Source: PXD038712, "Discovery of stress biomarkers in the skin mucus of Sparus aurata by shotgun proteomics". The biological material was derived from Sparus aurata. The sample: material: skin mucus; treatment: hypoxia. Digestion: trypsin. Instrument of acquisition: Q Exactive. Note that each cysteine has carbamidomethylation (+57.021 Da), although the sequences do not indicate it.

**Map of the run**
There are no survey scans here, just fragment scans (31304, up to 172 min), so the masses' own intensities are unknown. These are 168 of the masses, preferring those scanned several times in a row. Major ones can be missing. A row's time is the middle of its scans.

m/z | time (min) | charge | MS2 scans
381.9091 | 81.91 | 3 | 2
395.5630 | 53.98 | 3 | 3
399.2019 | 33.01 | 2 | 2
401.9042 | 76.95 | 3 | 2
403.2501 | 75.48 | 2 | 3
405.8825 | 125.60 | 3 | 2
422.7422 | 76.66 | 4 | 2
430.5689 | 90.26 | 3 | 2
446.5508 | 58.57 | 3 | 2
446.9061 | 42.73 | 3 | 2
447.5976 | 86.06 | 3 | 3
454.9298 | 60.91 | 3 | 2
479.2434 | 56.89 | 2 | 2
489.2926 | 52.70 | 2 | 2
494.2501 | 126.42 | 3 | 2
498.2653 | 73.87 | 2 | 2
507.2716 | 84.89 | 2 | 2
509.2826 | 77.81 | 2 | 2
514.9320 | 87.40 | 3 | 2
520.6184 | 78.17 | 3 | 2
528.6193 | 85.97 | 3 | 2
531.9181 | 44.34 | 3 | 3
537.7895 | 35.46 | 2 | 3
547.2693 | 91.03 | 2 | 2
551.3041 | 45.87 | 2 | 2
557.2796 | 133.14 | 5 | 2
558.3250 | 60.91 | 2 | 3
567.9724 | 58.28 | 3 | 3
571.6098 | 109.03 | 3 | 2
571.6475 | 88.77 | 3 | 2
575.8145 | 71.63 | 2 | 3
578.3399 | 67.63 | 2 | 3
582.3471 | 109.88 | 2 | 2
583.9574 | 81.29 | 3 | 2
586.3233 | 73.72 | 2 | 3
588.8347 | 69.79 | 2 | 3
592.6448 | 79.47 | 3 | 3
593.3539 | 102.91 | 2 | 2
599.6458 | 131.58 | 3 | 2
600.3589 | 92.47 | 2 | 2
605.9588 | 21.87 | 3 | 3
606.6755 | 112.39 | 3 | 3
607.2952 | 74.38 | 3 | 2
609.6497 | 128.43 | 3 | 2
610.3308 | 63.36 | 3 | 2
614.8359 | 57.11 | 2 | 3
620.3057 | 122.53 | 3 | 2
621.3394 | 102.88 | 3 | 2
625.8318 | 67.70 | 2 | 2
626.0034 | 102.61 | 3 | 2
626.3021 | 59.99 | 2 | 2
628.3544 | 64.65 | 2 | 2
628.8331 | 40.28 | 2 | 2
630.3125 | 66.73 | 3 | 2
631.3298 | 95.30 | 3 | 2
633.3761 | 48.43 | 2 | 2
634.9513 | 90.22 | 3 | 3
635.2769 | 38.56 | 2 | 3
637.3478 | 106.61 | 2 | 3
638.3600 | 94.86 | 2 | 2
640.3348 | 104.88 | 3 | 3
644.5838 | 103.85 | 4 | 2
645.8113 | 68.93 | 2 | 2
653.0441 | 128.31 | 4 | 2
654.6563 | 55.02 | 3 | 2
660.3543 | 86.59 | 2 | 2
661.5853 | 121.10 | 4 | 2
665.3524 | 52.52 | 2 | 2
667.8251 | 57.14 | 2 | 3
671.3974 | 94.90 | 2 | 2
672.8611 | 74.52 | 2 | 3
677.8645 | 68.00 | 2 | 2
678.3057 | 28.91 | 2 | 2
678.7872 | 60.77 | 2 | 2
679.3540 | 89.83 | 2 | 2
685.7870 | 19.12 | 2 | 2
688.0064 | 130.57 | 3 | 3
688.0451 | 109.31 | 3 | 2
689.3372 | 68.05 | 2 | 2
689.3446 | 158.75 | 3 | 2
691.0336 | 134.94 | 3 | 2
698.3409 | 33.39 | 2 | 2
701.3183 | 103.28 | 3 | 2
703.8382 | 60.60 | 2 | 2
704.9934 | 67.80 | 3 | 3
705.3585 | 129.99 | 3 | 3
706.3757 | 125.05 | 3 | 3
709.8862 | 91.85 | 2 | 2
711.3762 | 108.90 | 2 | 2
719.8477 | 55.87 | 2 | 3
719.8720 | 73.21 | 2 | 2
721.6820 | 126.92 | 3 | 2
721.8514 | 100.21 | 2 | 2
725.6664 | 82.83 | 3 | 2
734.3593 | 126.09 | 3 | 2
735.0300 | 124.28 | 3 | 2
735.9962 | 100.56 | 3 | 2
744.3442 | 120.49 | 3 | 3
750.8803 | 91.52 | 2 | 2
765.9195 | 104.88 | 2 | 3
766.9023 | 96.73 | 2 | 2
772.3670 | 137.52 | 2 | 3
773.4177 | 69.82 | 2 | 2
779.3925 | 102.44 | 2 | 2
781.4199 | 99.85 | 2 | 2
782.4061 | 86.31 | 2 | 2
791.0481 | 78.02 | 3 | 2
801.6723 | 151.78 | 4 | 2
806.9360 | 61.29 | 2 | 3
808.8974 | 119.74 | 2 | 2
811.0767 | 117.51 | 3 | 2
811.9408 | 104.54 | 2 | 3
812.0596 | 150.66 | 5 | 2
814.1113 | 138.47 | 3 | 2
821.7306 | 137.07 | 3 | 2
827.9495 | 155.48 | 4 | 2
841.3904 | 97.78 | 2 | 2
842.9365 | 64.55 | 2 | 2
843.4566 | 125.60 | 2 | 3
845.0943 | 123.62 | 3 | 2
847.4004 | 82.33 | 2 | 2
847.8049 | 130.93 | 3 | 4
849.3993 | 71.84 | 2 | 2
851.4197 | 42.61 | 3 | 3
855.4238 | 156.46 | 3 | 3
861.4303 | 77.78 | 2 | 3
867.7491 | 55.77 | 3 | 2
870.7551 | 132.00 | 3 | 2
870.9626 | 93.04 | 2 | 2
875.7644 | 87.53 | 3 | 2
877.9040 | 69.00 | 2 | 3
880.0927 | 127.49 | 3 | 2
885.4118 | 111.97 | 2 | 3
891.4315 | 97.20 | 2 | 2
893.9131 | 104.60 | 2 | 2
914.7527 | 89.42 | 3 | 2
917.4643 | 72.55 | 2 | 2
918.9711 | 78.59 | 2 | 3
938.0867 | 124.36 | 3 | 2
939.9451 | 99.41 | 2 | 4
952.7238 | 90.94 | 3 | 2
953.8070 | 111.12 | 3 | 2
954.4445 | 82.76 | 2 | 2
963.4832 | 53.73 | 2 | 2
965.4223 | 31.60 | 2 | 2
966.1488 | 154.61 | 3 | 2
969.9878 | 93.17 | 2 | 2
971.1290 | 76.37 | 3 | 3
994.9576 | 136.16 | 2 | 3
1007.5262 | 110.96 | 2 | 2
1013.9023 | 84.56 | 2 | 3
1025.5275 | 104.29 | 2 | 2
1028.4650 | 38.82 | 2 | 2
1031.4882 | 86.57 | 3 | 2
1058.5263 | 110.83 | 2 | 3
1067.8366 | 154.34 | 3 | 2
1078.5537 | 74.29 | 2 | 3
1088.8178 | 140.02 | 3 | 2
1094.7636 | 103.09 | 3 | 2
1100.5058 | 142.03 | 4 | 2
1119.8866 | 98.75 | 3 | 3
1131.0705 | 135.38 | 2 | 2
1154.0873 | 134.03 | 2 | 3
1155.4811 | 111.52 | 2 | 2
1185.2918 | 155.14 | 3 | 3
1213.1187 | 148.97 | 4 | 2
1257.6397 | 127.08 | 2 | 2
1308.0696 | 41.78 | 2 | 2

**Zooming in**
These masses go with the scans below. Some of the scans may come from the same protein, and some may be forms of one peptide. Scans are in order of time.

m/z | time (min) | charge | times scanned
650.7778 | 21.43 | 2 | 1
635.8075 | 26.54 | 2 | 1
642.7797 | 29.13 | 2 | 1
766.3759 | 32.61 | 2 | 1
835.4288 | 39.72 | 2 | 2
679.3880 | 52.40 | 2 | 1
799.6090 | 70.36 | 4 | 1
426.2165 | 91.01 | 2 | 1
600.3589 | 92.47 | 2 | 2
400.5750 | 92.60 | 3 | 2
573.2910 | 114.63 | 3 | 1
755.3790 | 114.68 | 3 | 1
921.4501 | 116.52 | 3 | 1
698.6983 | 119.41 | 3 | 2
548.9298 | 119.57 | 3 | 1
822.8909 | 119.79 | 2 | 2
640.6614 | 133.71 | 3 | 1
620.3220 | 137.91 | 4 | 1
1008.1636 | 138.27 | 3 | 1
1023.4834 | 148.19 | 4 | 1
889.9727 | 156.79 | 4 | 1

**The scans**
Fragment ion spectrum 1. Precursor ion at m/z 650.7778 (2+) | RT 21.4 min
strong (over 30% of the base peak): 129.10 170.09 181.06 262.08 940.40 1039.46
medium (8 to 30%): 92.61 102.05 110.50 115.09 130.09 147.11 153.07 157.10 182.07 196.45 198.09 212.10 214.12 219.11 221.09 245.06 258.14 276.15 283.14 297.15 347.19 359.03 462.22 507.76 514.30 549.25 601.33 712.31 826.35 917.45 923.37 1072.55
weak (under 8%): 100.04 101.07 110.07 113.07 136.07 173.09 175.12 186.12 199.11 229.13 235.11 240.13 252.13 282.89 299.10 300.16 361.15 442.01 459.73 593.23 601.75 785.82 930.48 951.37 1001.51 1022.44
Leading candidate: NM[Oxidation]VNNYSDAEK
Conf.: 99%
Marked peaks: y1 +K = 147.11, y2 +E = 276.15, y3 +A = 347.19, y4 +D = 462.22, y5 +S = 549.25, y6 +Y = 712.31, y7 +N = 826.35, y8 +N = 940.40, y9 +V = 1039.46, b2 +NM[Oxidation] = 262.08, b3 +V = 361.15, y1-18 = 129.10, y1-17 = 130.09, y2-18 = 258.14, y8-17 = 923.37, y9-17 = 1022.44, b2-64 = 198.09, b2-17 = 245.06, b3-64 = 297.15, int(VN-28) = 186.12, int(VN) = 214.12, imm. E = 102.05, imm. Y = 136.07

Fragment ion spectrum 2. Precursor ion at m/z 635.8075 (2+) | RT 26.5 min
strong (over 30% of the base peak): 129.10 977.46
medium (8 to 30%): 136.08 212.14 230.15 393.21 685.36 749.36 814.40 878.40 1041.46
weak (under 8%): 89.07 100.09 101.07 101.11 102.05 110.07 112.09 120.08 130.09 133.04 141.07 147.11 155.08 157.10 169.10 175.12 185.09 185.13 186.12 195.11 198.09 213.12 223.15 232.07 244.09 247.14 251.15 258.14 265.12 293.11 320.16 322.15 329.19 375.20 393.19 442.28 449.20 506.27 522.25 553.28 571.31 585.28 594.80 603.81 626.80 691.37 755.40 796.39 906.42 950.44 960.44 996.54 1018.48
Leading candidate: TKYENELAM[Oxidation]R
Conf.: 99%
Marked peaks: y1 +R = 175.12, y2 +M[Oxidation] = 322.15, y3 +A = 393.19, y4 +L = 506.27, y6 +NE = 749.36, y7 +E = 878.40, y8 +Y = 1041.46, y9^2+ +K = 585.28, b2 +TK = 230.15, b3 +Y = 393.21, y3-64 = 329.19, y4-64 = 442.28, y5-64 = 571.31, y6-64 = 685.36, y7-64 = 814.40, y8-64 = 977.46, y9-64^2+ = 553.28, b2-18 = 212.14, b2-17 = 213.12, b3-18 = 375.20, precursor-64^2+ = 603.81, precursor-18^2+ = 626.80, imm. K = 101.11, imm. E = 102.05, imm. R-17 = 112.09, imm. Y = 136.08

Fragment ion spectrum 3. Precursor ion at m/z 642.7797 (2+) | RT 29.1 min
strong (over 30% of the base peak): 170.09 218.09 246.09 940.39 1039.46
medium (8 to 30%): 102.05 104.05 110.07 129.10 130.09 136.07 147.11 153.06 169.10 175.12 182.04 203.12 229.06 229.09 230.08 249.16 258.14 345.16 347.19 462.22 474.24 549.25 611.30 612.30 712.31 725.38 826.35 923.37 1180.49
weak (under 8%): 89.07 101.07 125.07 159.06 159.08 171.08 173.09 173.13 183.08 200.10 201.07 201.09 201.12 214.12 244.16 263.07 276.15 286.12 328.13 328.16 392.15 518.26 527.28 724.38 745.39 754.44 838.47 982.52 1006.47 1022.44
Against scan 1, this peptide measures about 16.00 Da lighter. Recurring here: scan 1's y2, y3, y4, y5, y6, y7, y8 and y9. Moved by the same mass: scan 1's b2 to 246.09, b3 to 345.16.
Leading candidate: NMVNNYSDAEK
Conf.: 99%
Marked peaks: y1 +K = 147.11, y2 +E = 276.15, y3 +A = 347.19, y4 +D = 462.22, y5 +S = 549.25, y6 +Y = 712.31, y7 +N = 826.35, y8 +N = 940.39, y9 +V = 1039.46, b2 +NM = 246.09, b3 +V = 345.16, y1-18 = 129.10, y1-17 = 130.09, y2-18 = 258.14, y8-17 = 923.37, y9-17 = 1022.44, b2-17 = 229.06, b3-17 = 328.13, a2 = 218.09, int(AE-28) = 173.09, int(AE-18) = 183.08, int(AE) = 201.09, int(VN) = 214.12, int(NN) = 229.09, int(VNN) = 328.16, int(NNY) = 392.15, imm. E = 102.05, imm. M = 104.05, imm. Y = 136.07

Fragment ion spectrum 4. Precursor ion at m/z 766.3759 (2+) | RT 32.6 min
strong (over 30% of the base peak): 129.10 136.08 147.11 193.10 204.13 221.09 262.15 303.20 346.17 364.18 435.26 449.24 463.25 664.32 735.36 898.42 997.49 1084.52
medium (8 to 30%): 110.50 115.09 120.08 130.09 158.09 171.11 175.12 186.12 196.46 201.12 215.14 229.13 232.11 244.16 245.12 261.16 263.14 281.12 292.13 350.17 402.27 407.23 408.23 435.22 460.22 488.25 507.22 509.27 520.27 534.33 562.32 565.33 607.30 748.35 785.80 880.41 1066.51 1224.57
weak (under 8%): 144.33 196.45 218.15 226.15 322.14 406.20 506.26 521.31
Leading candidate: GYARSVYAGSGGTGTK
Conf.: 98%
Marked peaks: y1 +K = 147.11, y5 = 463.25, y6 +G = 520.27, y7 +S = 607.30, y8 +G = 664.32, y9 +A = 735.36, y10 +Y = 898.42, y11 +V = 997.49, y12 +S = 1084.52, b2 +GY = 221.09, b3 +A = 292.13, y1-18 = 129.10, y1-17 = 130.09, y10-18 = 880.41, y12-18 = 1066.51, a2 = 193.10, int(VY) = 263.14, int(SVY) = 350.17, imm. Y = 136.08

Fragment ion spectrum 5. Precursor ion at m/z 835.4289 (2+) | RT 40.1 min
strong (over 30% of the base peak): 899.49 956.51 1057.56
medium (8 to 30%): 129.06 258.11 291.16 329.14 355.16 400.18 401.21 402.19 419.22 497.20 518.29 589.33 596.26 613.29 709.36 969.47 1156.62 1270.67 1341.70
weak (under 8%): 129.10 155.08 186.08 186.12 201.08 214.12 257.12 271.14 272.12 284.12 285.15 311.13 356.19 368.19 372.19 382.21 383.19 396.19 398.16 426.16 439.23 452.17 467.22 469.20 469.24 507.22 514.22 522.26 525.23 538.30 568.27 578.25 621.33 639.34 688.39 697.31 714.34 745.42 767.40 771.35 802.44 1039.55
Leading candidate: GAEAANVTGPGGVAVQGSK
Conf.: 99%
Marked peaks: y3 +GSK = 291.16, y4 +Q = 419.22, y5 +V = 518.29, y6 +A = 589.33, y7 +V = 688.39, y8 +G = 745.42, y9 +G = 802.44, y10 +P = 899.49, y11 +G = 956.51, y12 +T = 1057.56, y13 +V = 1156.62, y14 +N = 1270.67, y15 +A = 1341.70, b2 +GA = 129.06, b3 +E = 258.11, b4 +A = 329.14, b5 +A = 400.18, b6 +N = 514.22, b7 +V = 613.29, b8 +T = 714.34, b9 +G = 771.35, y1-18 = 129.10, y4-18 = 401.21, y4-17 = 402.19, y12-18 = 1039.55, b4-18 = 311.13, b6-17 = 497.20, b7-17 = 596.26, b8-17 = 697.31, a5 = 372.19, int(GP) = 155.08, int(AN) = 186.08, int(NV-28) = 186.12, int(AE) = 201.08, int(NV) = 214.12, int(AAN) = 257.12, int(AEA) = 272.12, int(ANV) = 285.15, int(AANV) = 356.19, int(PGGVA) = 382.21

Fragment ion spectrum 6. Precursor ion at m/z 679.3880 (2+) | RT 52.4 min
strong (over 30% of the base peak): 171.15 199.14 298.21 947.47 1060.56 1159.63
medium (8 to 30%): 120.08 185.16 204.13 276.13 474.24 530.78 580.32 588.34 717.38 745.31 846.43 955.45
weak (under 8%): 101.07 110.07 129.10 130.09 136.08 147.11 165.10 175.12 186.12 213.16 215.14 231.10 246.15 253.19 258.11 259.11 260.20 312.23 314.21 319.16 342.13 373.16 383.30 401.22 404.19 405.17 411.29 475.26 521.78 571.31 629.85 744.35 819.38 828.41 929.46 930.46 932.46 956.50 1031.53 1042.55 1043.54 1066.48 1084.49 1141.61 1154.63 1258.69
Leading candidate: VVVITEELRN[Deamidated]GK
Conf.: 99%
Marked peaks: y1 +K = 147.11, y2 +G = 204.13, y3 +N[Deamidated] = 319.16, y4 +R = 475.26, y5 +L = 588.34, y6 +E = 717.38, y7 +E = 846.43, y8 +T = 947.47, y8^2+ = 474.24, y9 +I = 1060.56, y9^2+ = 530.78, y10 +V = 1159.63, y10^2+ = 580.32, y11 +V = 1258.69, y11^2+ = 629.85, b2 +VV = 199.14, b3 +V = 298.21, b4 +I = 411.29, b10 = 1154.63, y1-18 = 129.10, y1-17 = 130.09, y2-18 = 186.12, y5-17 = 571.31, y7-18 = 828.41, y8-18 = 929.46, y8-17 = 930.46, y9-18 = 1042.55, y9-18^2+ = 521.78, y10-18 = 1141.61, a2 = 171.15, a4 = 383.30, int(VI-28) = 185.16, int(VI) = 213.16, int(IT) = 215.14, int(TE) = 231.10, int(VVI) = 312.23, int(VIT) = 314.21

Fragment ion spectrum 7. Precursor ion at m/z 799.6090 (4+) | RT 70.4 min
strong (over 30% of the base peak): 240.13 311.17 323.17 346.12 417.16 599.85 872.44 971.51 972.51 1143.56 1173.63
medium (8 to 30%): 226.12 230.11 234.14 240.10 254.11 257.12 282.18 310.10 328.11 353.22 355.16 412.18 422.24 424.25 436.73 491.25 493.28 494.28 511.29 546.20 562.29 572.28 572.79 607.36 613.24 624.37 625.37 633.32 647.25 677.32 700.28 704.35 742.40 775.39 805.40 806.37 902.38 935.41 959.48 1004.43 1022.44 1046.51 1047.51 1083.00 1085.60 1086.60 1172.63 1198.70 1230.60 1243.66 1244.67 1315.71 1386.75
Leading candidate: [Acetyl]-SSEAETQQQPPQPAADEESPSSPAAAASAADK
Conf.: 90%
Marked peaks: y5 = 491.25, y6 +A = 562.29, y7 +A = 633.32, y8 +A = 704.35, y9 +A = 775.39, y10 +P = 872.44, y10^2+ = 436.73, y11 +S = 959.48, y12 +S = 1046.51, y13 +P = 1143.56, y13^2+ = 572.28, y14 +S = 1230.60, y23^2+ = 1083.00, b3 +[Acetyl]-SSE = 346.12, b4 +A = 417.16, b5 +E = 546.20, b6 +T = 647.25, b3-18 = 328.11, int(AAS) = 230.11, int(PAA) = 240.13, int(PAAA) = 311.17, int(QPP) = 323.17, int(PAAD) = 355.16, int(PAADEE) = 613.24, y13^2+ iso1 = 572.79, y12 iso1 = 1047.51

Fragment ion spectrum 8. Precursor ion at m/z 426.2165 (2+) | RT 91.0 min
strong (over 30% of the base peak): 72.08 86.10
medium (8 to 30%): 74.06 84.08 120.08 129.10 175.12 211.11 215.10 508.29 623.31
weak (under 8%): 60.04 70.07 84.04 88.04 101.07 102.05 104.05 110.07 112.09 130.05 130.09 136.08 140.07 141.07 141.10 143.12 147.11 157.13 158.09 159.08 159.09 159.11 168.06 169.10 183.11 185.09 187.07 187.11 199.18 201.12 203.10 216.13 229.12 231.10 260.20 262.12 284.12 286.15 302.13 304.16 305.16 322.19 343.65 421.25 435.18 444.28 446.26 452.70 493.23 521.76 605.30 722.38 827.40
Leading candidate: [Acetyl]-SVDSVFR
Conf.: 99%
Marked peaks: y1 +R = 175.12, y2 +F = 322.19, y3 +V = 421.25, y4 +S = 508.29, y5 +D = 623.31, y6 +V = 722.38, b1 +[Acetyl]-S = 130.05, b2 +V = 229.12, y1-17 = 158.09, y2-17 = 305.16, y5-18 = 605.30, b2-18 = 211.11, a1 = 102.05, a2 = 201.12, int(SV-28) = 159.11, int(SV-18) = 169.10, int(SV) = 187.11, int(VD) = 215.10, int(VDS-18) = 284.12, int(VDS) = 302.13, imm. S = 60.04, imm. V = 72.08, imm. D = 88.04, imm. R-17 = 112.09, imm. F = 120.08

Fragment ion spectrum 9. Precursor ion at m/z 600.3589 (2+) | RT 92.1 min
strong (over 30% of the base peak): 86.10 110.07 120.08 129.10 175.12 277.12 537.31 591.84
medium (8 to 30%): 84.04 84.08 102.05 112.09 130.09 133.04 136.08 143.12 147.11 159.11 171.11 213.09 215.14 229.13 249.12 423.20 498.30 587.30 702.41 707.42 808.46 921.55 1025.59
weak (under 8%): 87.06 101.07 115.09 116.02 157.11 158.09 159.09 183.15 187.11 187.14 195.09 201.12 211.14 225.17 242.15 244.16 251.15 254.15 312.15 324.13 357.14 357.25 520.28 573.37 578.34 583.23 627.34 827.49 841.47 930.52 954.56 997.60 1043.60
Leading candidate: RLLDELTLAR
Conf.: 99%
Marked peaks: y1 +R = 175.12, y5 = 573.37, y6 +E = 702.41, y8 +LD = 930.52, y9 +L = 1043.60, b4 = 498.30, b5 +E = 627.34, b7 +LT = 841.47, b8 +L = 954.56, b9 +A = 1025.59, y1-18 = 157.11, y1-17 = 158.09, y2-17 = 229.13, a9 = 997.60, precursor-17^2+ = 591.84, imm. E-18 = 84.04, imm. L/I = 86.10, imm. E = 102.05, imm. R-17 = 112.09

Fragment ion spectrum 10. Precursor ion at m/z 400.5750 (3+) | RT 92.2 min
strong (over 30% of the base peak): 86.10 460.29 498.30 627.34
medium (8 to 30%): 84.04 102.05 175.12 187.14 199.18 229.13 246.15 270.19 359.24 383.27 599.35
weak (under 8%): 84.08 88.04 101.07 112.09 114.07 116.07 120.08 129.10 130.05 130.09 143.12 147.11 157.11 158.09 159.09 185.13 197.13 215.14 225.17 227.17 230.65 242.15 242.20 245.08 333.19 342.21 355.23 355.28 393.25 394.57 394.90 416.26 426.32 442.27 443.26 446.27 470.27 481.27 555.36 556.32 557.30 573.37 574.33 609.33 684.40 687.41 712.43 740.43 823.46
The same neutral mass as scan 9, at another charge and at about the same time. The peaks in common include that scan's b4, b5, y1 and y5.
Leading candidate: RLLDELTLAR
Conf.: 99%
Marked peaks: y1 +R = 175.12, y2 +A = 246.15, y3 +L = 359.24, y4 +T = 460.29, y4^2+ = 230.65, y5 +L = 573.37, b2 +RL = 270.19, b3 +L = 383.27, b4 +D = 498.30, b5 +E = 627.34, b6 +L = 740.43, y1-18 = 157.11, y1-17 = 158.09, y2-17 = 229.13, y3-17 = 342.21, y4-18 = 442.27, y4-17 = 443.26, y5-18 = 555.36, y6-18 = 684.40, b4-17 = 481.27, b5-18 = 609.33, b7-18 = 823.46, a2 = 242.20, a3 = 355.28, a5 = 599.35, a6 = 712.43, precursor-18^3+ = 394.57, int(LA) = 185.13, int(LT-28) = 187.14, int(LT-18) = 197.13, int(LL-28) = 199.18, int(LT) = 215.14, int(LL) = 227.17, int(DE) = 245.08, imm. E-18 = 84.04, imm. L/I = 86.10, imm. D = 88.04, imm. E = 102.05, imm. R-17 = 112.09, precursor-18^3+ iso1 = 394.90

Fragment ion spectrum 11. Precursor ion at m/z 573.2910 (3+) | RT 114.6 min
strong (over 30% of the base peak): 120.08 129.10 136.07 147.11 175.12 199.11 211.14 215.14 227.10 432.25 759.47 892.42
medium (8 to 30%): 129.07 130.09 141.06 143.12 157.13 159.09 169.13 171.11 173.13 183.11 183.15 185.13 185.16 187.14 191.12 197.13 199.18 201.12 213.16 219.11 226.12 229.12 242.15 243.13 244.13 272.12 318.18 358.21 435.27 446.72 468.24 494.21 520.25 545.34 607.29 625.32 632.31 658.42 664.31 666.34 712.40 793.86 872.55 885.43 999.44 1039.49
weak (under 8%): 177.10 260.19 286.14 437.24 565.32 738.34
Leading candidate: ELPEPLFPYSHFNK
Conf.: 90%
Marked peaks: y1 +K = 147.11, y5 = 632.31, y7 +PY = 892.42, y7^2+ = 446.72, y8 +F = 1039.49, y8^2+ = 520.25, y10^2+ +PL = 625.32, b2 +EL = 243.13, y1-18 = 129.10, y1-17 = 130.09, y2-17 = 244.13, a2 = 215.14, int(PLF) = 358.21, int(LPEP) = 437.24, imm. F = 120.08, imm. Y = 136.07

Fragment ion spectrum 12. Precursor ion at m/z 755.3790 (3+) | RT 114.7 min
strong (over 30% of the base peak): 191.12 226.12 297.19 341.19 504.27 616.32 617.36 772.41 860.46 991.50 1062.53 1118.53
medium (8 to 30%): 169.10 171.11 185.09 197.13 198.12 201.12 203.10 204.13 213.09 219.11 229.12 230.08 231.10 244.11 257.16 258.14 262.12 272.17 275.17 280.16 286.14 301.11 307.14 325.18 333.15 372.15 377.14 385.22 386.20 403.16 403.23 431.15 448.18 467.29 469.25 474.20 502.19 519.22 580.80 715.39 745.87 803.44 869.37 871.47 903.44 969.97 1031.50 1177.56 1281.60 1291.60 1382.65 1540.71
Leading candidate: unassigned

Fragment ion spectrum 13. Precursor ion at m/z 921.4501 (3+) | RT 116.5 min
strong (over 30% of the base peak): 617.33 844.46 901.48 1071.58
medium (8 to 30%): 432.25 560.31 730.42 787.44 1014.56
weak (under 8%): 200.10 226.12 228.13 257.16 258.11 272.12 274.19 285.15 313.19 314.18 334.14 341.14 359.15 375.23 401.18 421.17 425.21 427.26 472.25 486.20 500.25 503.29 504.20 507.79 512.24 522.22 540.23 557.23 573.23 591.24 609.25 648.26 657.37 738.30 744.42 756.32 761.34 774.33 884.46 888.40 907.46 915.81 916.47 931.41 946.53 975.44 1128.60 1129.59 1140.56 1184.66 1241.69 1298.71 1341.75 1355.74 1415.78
Leading candidate: TSTSYSFR[Deamidated]SSSGGTGGGIGLGGGLGGAGTVR
Conf.: 90%
Marked peaks: y2 +VR = 274.19, y3 +T = 375.23, y4 +G = 432.25, y5 +A = 503.29, y6 +G = 560.31, y7 +G = 617.33, y8 +L = 730.42, y9 +G = 787.44, y10 +G = 844.46, y11 +G = 901.48, y12 +L = 1014.56, y12^2+ = 507.79, y13 +G = 1071.58, y14 +I = 1184.66, y15 +G = 1241.69, y16 +G = 1298.71, y17 +G = 1355.74, y23^2+ = 916.47, b5 = 540.23, b7 +SF = 774.33, b8 +R[Deamidated] = 931.41, y2-17 = 257.16, y11-17 = 884.46, y23-18^2+ = 907.46, b3-18 = 272.12, b4-18 = 359.15, b5-18 = 522.22, b6-18 = 609.25, b7-18 = 756.32, a5 = 512.24, int(GGI) = 228.13, int(GGGI) = 285.15

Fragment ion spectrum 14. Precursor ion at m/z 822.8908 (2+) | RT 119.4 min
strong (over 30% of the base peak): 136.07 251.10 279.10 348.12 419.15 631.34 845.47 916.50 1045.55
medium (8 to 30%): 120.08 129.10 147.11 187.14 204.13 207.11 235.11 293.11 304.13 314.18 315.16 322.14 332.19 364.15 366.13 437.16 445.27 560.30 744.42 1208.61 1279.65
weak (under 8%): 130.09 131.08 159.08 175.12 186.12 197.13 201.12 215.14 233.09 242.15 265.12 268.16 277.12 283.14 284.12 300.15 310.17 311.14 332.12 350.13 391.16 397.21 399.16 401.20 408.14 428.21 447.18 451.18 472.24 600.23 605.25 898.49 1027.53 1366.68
Leading candidate: DYSAYEATIADLQGK
Conf.: 99%
Marked peaks: y1 +K = 147.11, y2 +G = 204.13, y3 +Q = 332.19, y4 +L = 445.27, y5 +D = 560.30, y6 +A = 631.34, y7 +I = 744.42, y8 +T = 845.47, y9 +A = 916.50, y10 +E = 1045.55, y11 +Y = 1208.61, y12 +A = 1279.65, y13 +S = 1366.68, b2 +DY = 279.10, b3 +S = 366.13, b4 +A = 437.16, b5 +Y = 600.23, y1-18 = 129.10, y1-17 = 130.09, y2-18 = 186.12, y3-18 = 314.18, y3-17 = 315.16, y9-18 = 898.49, y10-18 = 1027.53, b3-18 = 348.12, b4-18 = 419.15, a2 = 251.10, int(SA-28) = 131.08, int(SA) = 159.08, int(TI-28) = 187.14, int(TI-18) = 197.13, int(AY-28) = 207.11, int(TI) = 215.14, int(AY) = 235.11, int(LQ) = 242.15, int(YE-28) = 265.12, int(YE) = 293.11, int(IAD) = 300.15, int(YSA-18) = 304.13, int(YSA) = 322.14, int(AYE) = 364.15, int(TIAD) = 401.20, int(ADLQ) = 428.21, int(SAYE) = 451.18, imm. Y = 136.07

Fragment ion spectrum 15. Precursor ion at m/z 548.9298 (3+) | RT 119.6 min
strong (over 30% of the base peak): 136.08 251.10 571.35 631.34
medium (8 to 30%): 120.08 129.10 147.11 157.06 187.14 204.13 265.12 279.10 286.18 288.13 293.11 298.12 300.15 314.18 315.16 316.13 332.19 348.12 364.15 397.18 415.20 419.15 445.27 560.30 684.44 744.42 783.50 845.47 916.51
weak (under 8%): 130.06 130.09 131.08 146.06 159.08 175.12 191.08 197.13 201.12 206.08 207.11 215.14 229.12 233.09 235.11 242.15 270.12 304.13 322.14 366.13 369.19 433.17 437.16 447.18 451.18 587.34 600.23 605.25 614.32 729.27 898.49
Same neutral mass as scan 14, in a different charge state and at about the same time. The peaks in common include that scan's y2, y3, y4, y5, y6, y7, y8 and y9.
Leading candidate: DYSAYEATIADLQGK
Conf.: 99%
Marked peaks: y1 +K = 147.11, y2 +G = 204.13, y3 +Q = 332.19, y4 +L = 445.27, y5 +D = 560.30, y6 +A = 631.34, y7 +I = 744.42, y8 +T = 845.47, y9 +A = 916.51, b2 +DY = 279.10, b3 +S = 366.13, b4 +A = 437.16, b5 +Y = 600.23, b6 +E = 729.27, y1-18 = 129.10, y1-17 = 130.09, y3-18 = 314.18, y3-17 = 315.16, y6-17 = 614.32, y9-18 = 898.49, b3-18 = 348.12, b4-18 = 419.15, a2 = 251.10, int(SA-28) = 131.08, int(SA) = 159.08, int(TI-28) = 187.14, int(TI-18) = 197.13, int(DL-28) = 201.12, int(AY-28) = 207.11, int(TI) = 215.14, int(DL) = 229.12, int(AY) = 235.11, int(LQ) = 242.15, int(YE-28) = 265.12, int(YE) = 293.11, int(IAD) = 300.15, int(YSA-18) = 304.13, int(YSA) = 322.14, int(AYE) = 364.15, int(SAYE) = 451.18, imm. Y = 136.08
Probably co-isolated: EWVIPVISR, 2+, precursor 549.82. Ions: y1 = 175.12, b2 = 316.13, b3 = 415.20, y5 = 571.35, y6 = 684.44, y7 = 783.50

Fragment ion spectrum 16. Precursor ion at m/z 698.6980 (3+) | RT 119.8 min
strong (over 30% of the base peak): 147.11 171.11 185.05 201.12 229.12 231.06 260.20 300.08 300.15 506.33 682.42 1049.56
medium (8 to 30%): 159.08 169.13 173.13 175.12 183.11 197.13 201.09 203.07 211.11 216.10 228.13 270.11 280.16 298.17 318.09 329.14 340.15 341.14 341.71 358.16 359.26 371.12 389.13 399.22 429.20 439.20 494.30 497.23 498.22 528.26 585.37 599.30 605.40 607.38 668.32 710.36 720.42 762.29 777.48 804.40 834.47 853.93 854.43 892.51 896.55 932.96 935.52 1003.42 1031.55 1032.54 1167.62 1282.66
Leading candidate: none found

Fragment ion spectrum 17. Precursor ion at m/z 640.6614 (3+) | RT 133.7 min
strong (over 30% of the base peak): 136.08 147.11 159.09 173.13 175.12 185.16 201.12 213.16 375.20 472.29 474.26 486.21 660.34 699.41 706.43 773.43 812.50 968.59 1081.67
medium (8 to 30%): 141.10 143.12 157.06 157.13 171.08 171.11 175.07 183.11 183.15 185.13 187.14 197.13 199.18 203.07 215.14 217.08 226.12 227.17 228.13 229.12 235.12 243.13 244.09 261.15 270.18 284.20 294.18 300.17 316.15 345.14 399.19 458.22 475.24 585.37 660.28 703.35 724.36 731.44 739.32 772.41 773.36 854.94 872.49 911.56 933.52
Leading candidate: SDLTQDISTSVLWVNNK
Conf.: 99%
Marked peaks: y1 +K = 147.11, y2 +N = 261.15, y3 +N = 375.20, y4 +V = 474.26, y5 +W = 660.34, y6 +L = 773.43, y7 +V = 872.49, b2 +SD = 203.07, b3 +L = 316.15, b6 +TQD = 660.28, b7 +I = 773.36, b4-18 = 399.19, a2 = 175.07, int(TQD) = 345.14, int(DLTQ) = 458.22, imm. W = 159.09

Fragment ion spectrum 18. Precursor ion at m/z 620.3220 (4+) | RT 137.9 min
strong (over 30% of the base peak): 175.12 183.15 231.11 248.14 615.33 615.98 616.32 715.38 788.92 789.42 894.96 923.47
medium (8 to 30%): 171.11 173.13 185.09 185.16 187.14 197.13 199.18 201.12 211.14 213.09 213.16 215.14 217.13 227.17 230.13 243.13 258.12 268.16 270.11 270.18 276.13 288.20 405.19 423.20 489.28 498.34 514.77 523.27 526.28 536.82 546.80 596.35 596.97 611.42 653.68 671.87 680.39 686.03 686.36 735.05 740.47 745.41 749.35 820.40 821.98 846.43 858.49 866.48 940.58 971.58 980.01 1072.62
Leading candidate: QFFPLGPDFSLHDRPQPQPVR
Conf.: 99%
Marked peaks: y1 +R = 175.12, y5 = 596.35, y8^2+ +RPQ = 489.28, y9^2+ +D = 546.80, y10^2+ +H = 615.33, y11^2+ +L = 671.87, y12^2+ +S = 715.38, y13^2+ +F = 788.92, y13^3+ = 526.28, y14^2+ +D = 846.43, y15^2+ +P = 894.96, y15^3+ = 596.97, y16^2+ +G = 923.47, y16^3+ = 615.98, y17^2+ +L = 980.01, y17^3+ = 653.68, y18^3+ +P = 686.03, y18^4+ = 514.77, y19^3+ +F = 735.05, b2 +QF = 276.13, b3 +F = 423.20, b2-18 = 258.12, b3-18 = 405.19, b14-18^2+ = 820.40, a2 = 248.14, int(LG) = 171.11, int(SL-28) = 173.13, int(PL-28) = 183.15, int(PD-28) = 185.09, int(PV) = 197.13, int(SL) = 201.12, int(PL) = 211.14, int(PD) = 213.09, int(PLG) = 268.16, int(GPD) = 270.11, y16^3+ iso1 = 616.32, y18^3+ iso1 = 686.36, y13^2+ iso1 = 789.42

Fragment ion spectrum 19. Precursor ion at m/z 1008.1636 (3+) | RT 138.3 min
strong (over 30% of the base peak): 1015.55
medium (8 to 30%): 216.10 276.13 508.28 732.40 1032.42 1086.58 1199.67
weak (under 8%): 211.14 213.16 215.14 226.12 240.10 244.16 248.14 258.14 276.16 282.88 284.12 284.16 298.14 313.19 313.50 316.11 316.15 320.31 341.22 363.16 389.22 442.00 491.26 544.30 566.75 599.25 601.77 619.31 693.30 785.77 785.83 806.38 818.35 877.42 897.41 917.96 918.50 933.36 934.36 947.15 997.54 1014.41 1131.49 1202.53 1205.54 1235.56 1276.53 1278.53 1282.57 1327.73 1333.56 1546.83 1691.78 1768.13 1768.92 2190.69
Leading candidate: VSEMGEEGNVVAMSQFQLAPSVIQSQTR
Conf.: 99%
Marked peaks: y2 +TR = 276.16, y4 +SQ = 491.26, y5 +Q = 619.31, y6 +I = 732.40, y8 +SV = 918.50, y9 +P = 1015.55, y9^2+ = 508.28, y10 +A = 1086.58, y11 +L = 1199.67, y12 +Q = 1327.73, b3 +VSE = 316.15, b9 = 933.36, b10 +V = 1032.42, b11 +V = 1131.49, b12 +A = 1202.53, y9-18 = 997.54, b3-18 = 298.14, b10-18 = 1014.41, int(VI) = 213.16, int(SQ) = 216.10, int(QF-28) = 248.14, int(QF) = 276.13, int(PSV) = 284.16, int(NVV) = 313.19, int(GEE) = 316.11, int(VIQ) = 341.22, int(SQF) = 363.16, int(FQL) = 389.22

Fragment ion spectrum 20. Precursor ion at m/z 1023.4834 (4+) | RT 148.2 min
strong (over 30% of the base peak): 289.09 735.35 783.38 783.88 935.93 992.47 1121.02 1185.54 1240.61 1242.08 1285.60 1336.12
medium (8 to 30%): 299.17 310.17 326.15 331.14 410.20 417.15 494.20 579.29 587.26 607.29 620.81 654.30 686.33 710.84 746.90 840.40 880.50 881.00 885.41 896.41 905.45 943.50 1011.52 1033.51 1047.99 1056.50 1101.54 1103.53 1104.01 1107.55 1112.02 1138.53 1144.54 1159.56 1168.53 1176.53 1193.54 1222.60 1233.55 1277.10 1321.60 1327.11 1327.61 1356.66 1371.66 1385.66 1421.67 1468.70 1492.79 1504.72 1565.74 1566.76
Leading candidate: YAMQLQGLQCQVTSLEEQLTCLRSDIENQSQEYK
Conf.: 99%
Marked peaks: y2 +YK = 310.17, y5 +SQE = 654.30, y7 +NQ = 896.41, y9 +IE = 1138.53, y14^2+ = 885.41, y15^2+ +T = 935.93, y16^2+ +L = 992.47, y17^2+ +Q = 1056.50, y18^2+ +E = 1121.02, y19^2+ +E = 1185.54, y20^2+ +L = 1242.08, y21^2+ +S = 1285.60, y22^2+ +T = 1336.12, y23^2+ +V = 1385.66, b4 = 494.20, b5 +L = 607.29, b6 +Q = 735.35, b8 +GL = 905.45, b9 +Q = 1033.51, b10 +C = 1193.54, b11 +Q = 1321.60, y17-17^2+ = 1047.99, y18-18^2+ = 1112.02, y22-18^2+ = 1327.11, y22-17^2+ = 1327.61, a5 = 579.29, int(QC) = 289.09, int(LQG) = 299.17, int(AMQ) = 331.14, int(QCQ) = 417.15

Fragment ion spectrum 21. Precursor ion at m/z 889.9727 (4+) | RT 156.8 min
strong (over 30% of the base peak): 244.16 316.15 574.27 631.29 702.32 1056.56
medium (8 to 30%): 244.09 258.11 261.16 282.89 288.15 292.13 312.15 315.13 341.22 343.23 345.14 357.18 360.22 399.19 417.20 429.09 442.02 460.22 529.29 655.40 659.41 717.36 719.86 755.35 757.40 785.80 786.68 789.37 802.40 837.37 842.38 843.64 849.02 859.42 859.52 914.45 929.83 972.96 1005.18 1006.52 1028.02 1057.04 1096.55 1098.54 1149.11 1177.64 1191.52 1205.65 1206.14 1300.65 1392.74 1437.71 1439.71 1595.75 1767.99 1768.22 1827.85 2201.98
Leading candidate: SDLTQDISTSVLWVNNKPHMITLDYTIQVPK
Conf.: 90%
Marked peaks: y2 +PK = 244.16, y3 +V = 343.23, y10 = 1177.64, y17^2+ = 1006.52, y19^2+ +WV = 1149.11, y20^2+ +L = 1205.65, y24^2+ = 1392.74, b3 +SDL = 316.15, b4 +T = 417.20, b4-18 = 399.19, b7-18 = 755.35, b8-18 = 842.38, a3 = 288.15, int(IQV) = 341.22, int(TQD) = 345.14, int(QDI) = 357.18

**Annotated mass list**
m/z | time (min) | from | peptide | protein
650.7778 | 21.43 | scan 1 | NM[Oxidation]VNNYSDAEK | EPN2
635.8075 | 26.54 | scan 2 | TKYENELAM[Oxidation]R | krt94 (or a close relative)
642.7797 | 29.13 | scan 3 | NMVNNYSDAEK | EPN2
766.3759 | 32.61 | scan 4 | GYARSVYAGSGGTGTK | krt94 (or a close relative)
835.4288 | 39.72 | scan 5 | GAEAANVTGPGGVAVQGSK | YBX1
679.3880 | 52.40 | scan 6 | VVVITEELRN[Deamidated]GK | krt94 (or a close relative)
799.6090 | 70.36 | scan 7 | [Acetyl]-SSEAETQQQPPQPAADEESPSSPAAAASAADK | YBX1
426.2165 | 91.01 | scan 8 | [Acetyl]-SVDSVFR | GNMT
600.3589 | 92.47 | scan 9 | RLLDELTLAR | krt94 (or a close relative)
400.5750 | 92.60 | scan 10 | RLLDELTLAR | krt94 (or a close relative)
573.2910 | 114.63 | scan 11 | ELPEPLFPYSHFNK | ARHGAP27
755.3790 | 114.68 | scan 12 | not assigned | -
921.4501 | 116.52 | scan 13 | TSTSYSFR[Deamidated]SSSGGTGGGIGLGGGLGGAGTVR | krt94 (or a close relative)
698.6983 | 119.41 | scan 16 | not assigned | -
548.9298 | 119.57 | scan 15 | DYSAYEATIADLQGK | krt94 (or a close relative)
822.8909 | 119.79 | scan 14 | DYSAYEATIADLQGK | krt94 (or a close relative)
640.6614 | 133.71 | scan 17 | SDLTQDISTSVLWVNNK | GNMT
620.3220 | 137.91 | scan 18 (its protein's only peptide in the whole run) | QFFPLGPDFSLHDRPQPQPVR | CAPN7 (rests on one peptide)
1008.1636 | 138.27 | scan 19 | VSEMGEEGNVVAMSQFQLAPSVIQSQTR | CDK5RAP3
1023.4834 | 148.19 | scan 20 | YAMQLQGLQCQVTSLEEQLTCLRSDIENQSQEYK | krt94 (or a close relative)
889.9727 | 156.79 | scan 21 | SDLTQDISTSVLWVNNKPHMITLDYTIQVPK | GNMT

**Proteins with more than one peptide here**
- Scans 2, 4, 6, 9, 10, 13, 14, 15 and 20: 7 peptides of Keratin 15 (krt94, A0A671TYG0). These scans cover residues 5-35, 37-52, 160-174, 201-210, 222-231, 365-398 and 437-448 of its 457 residues.
- Scans 5 and 7: 2 peptides of Y box binding protein 1 (YBX1, A0A671TKV3). These scans cover residues 2-33 and 100-118 of its 300 residues.
- Scans 8, 17 and 21: 3 peptides of Glycine N-methyltransferase (GNMT, A0A671WPK4). These scans cover residues 2-8 and 199-229 of its 295 residues.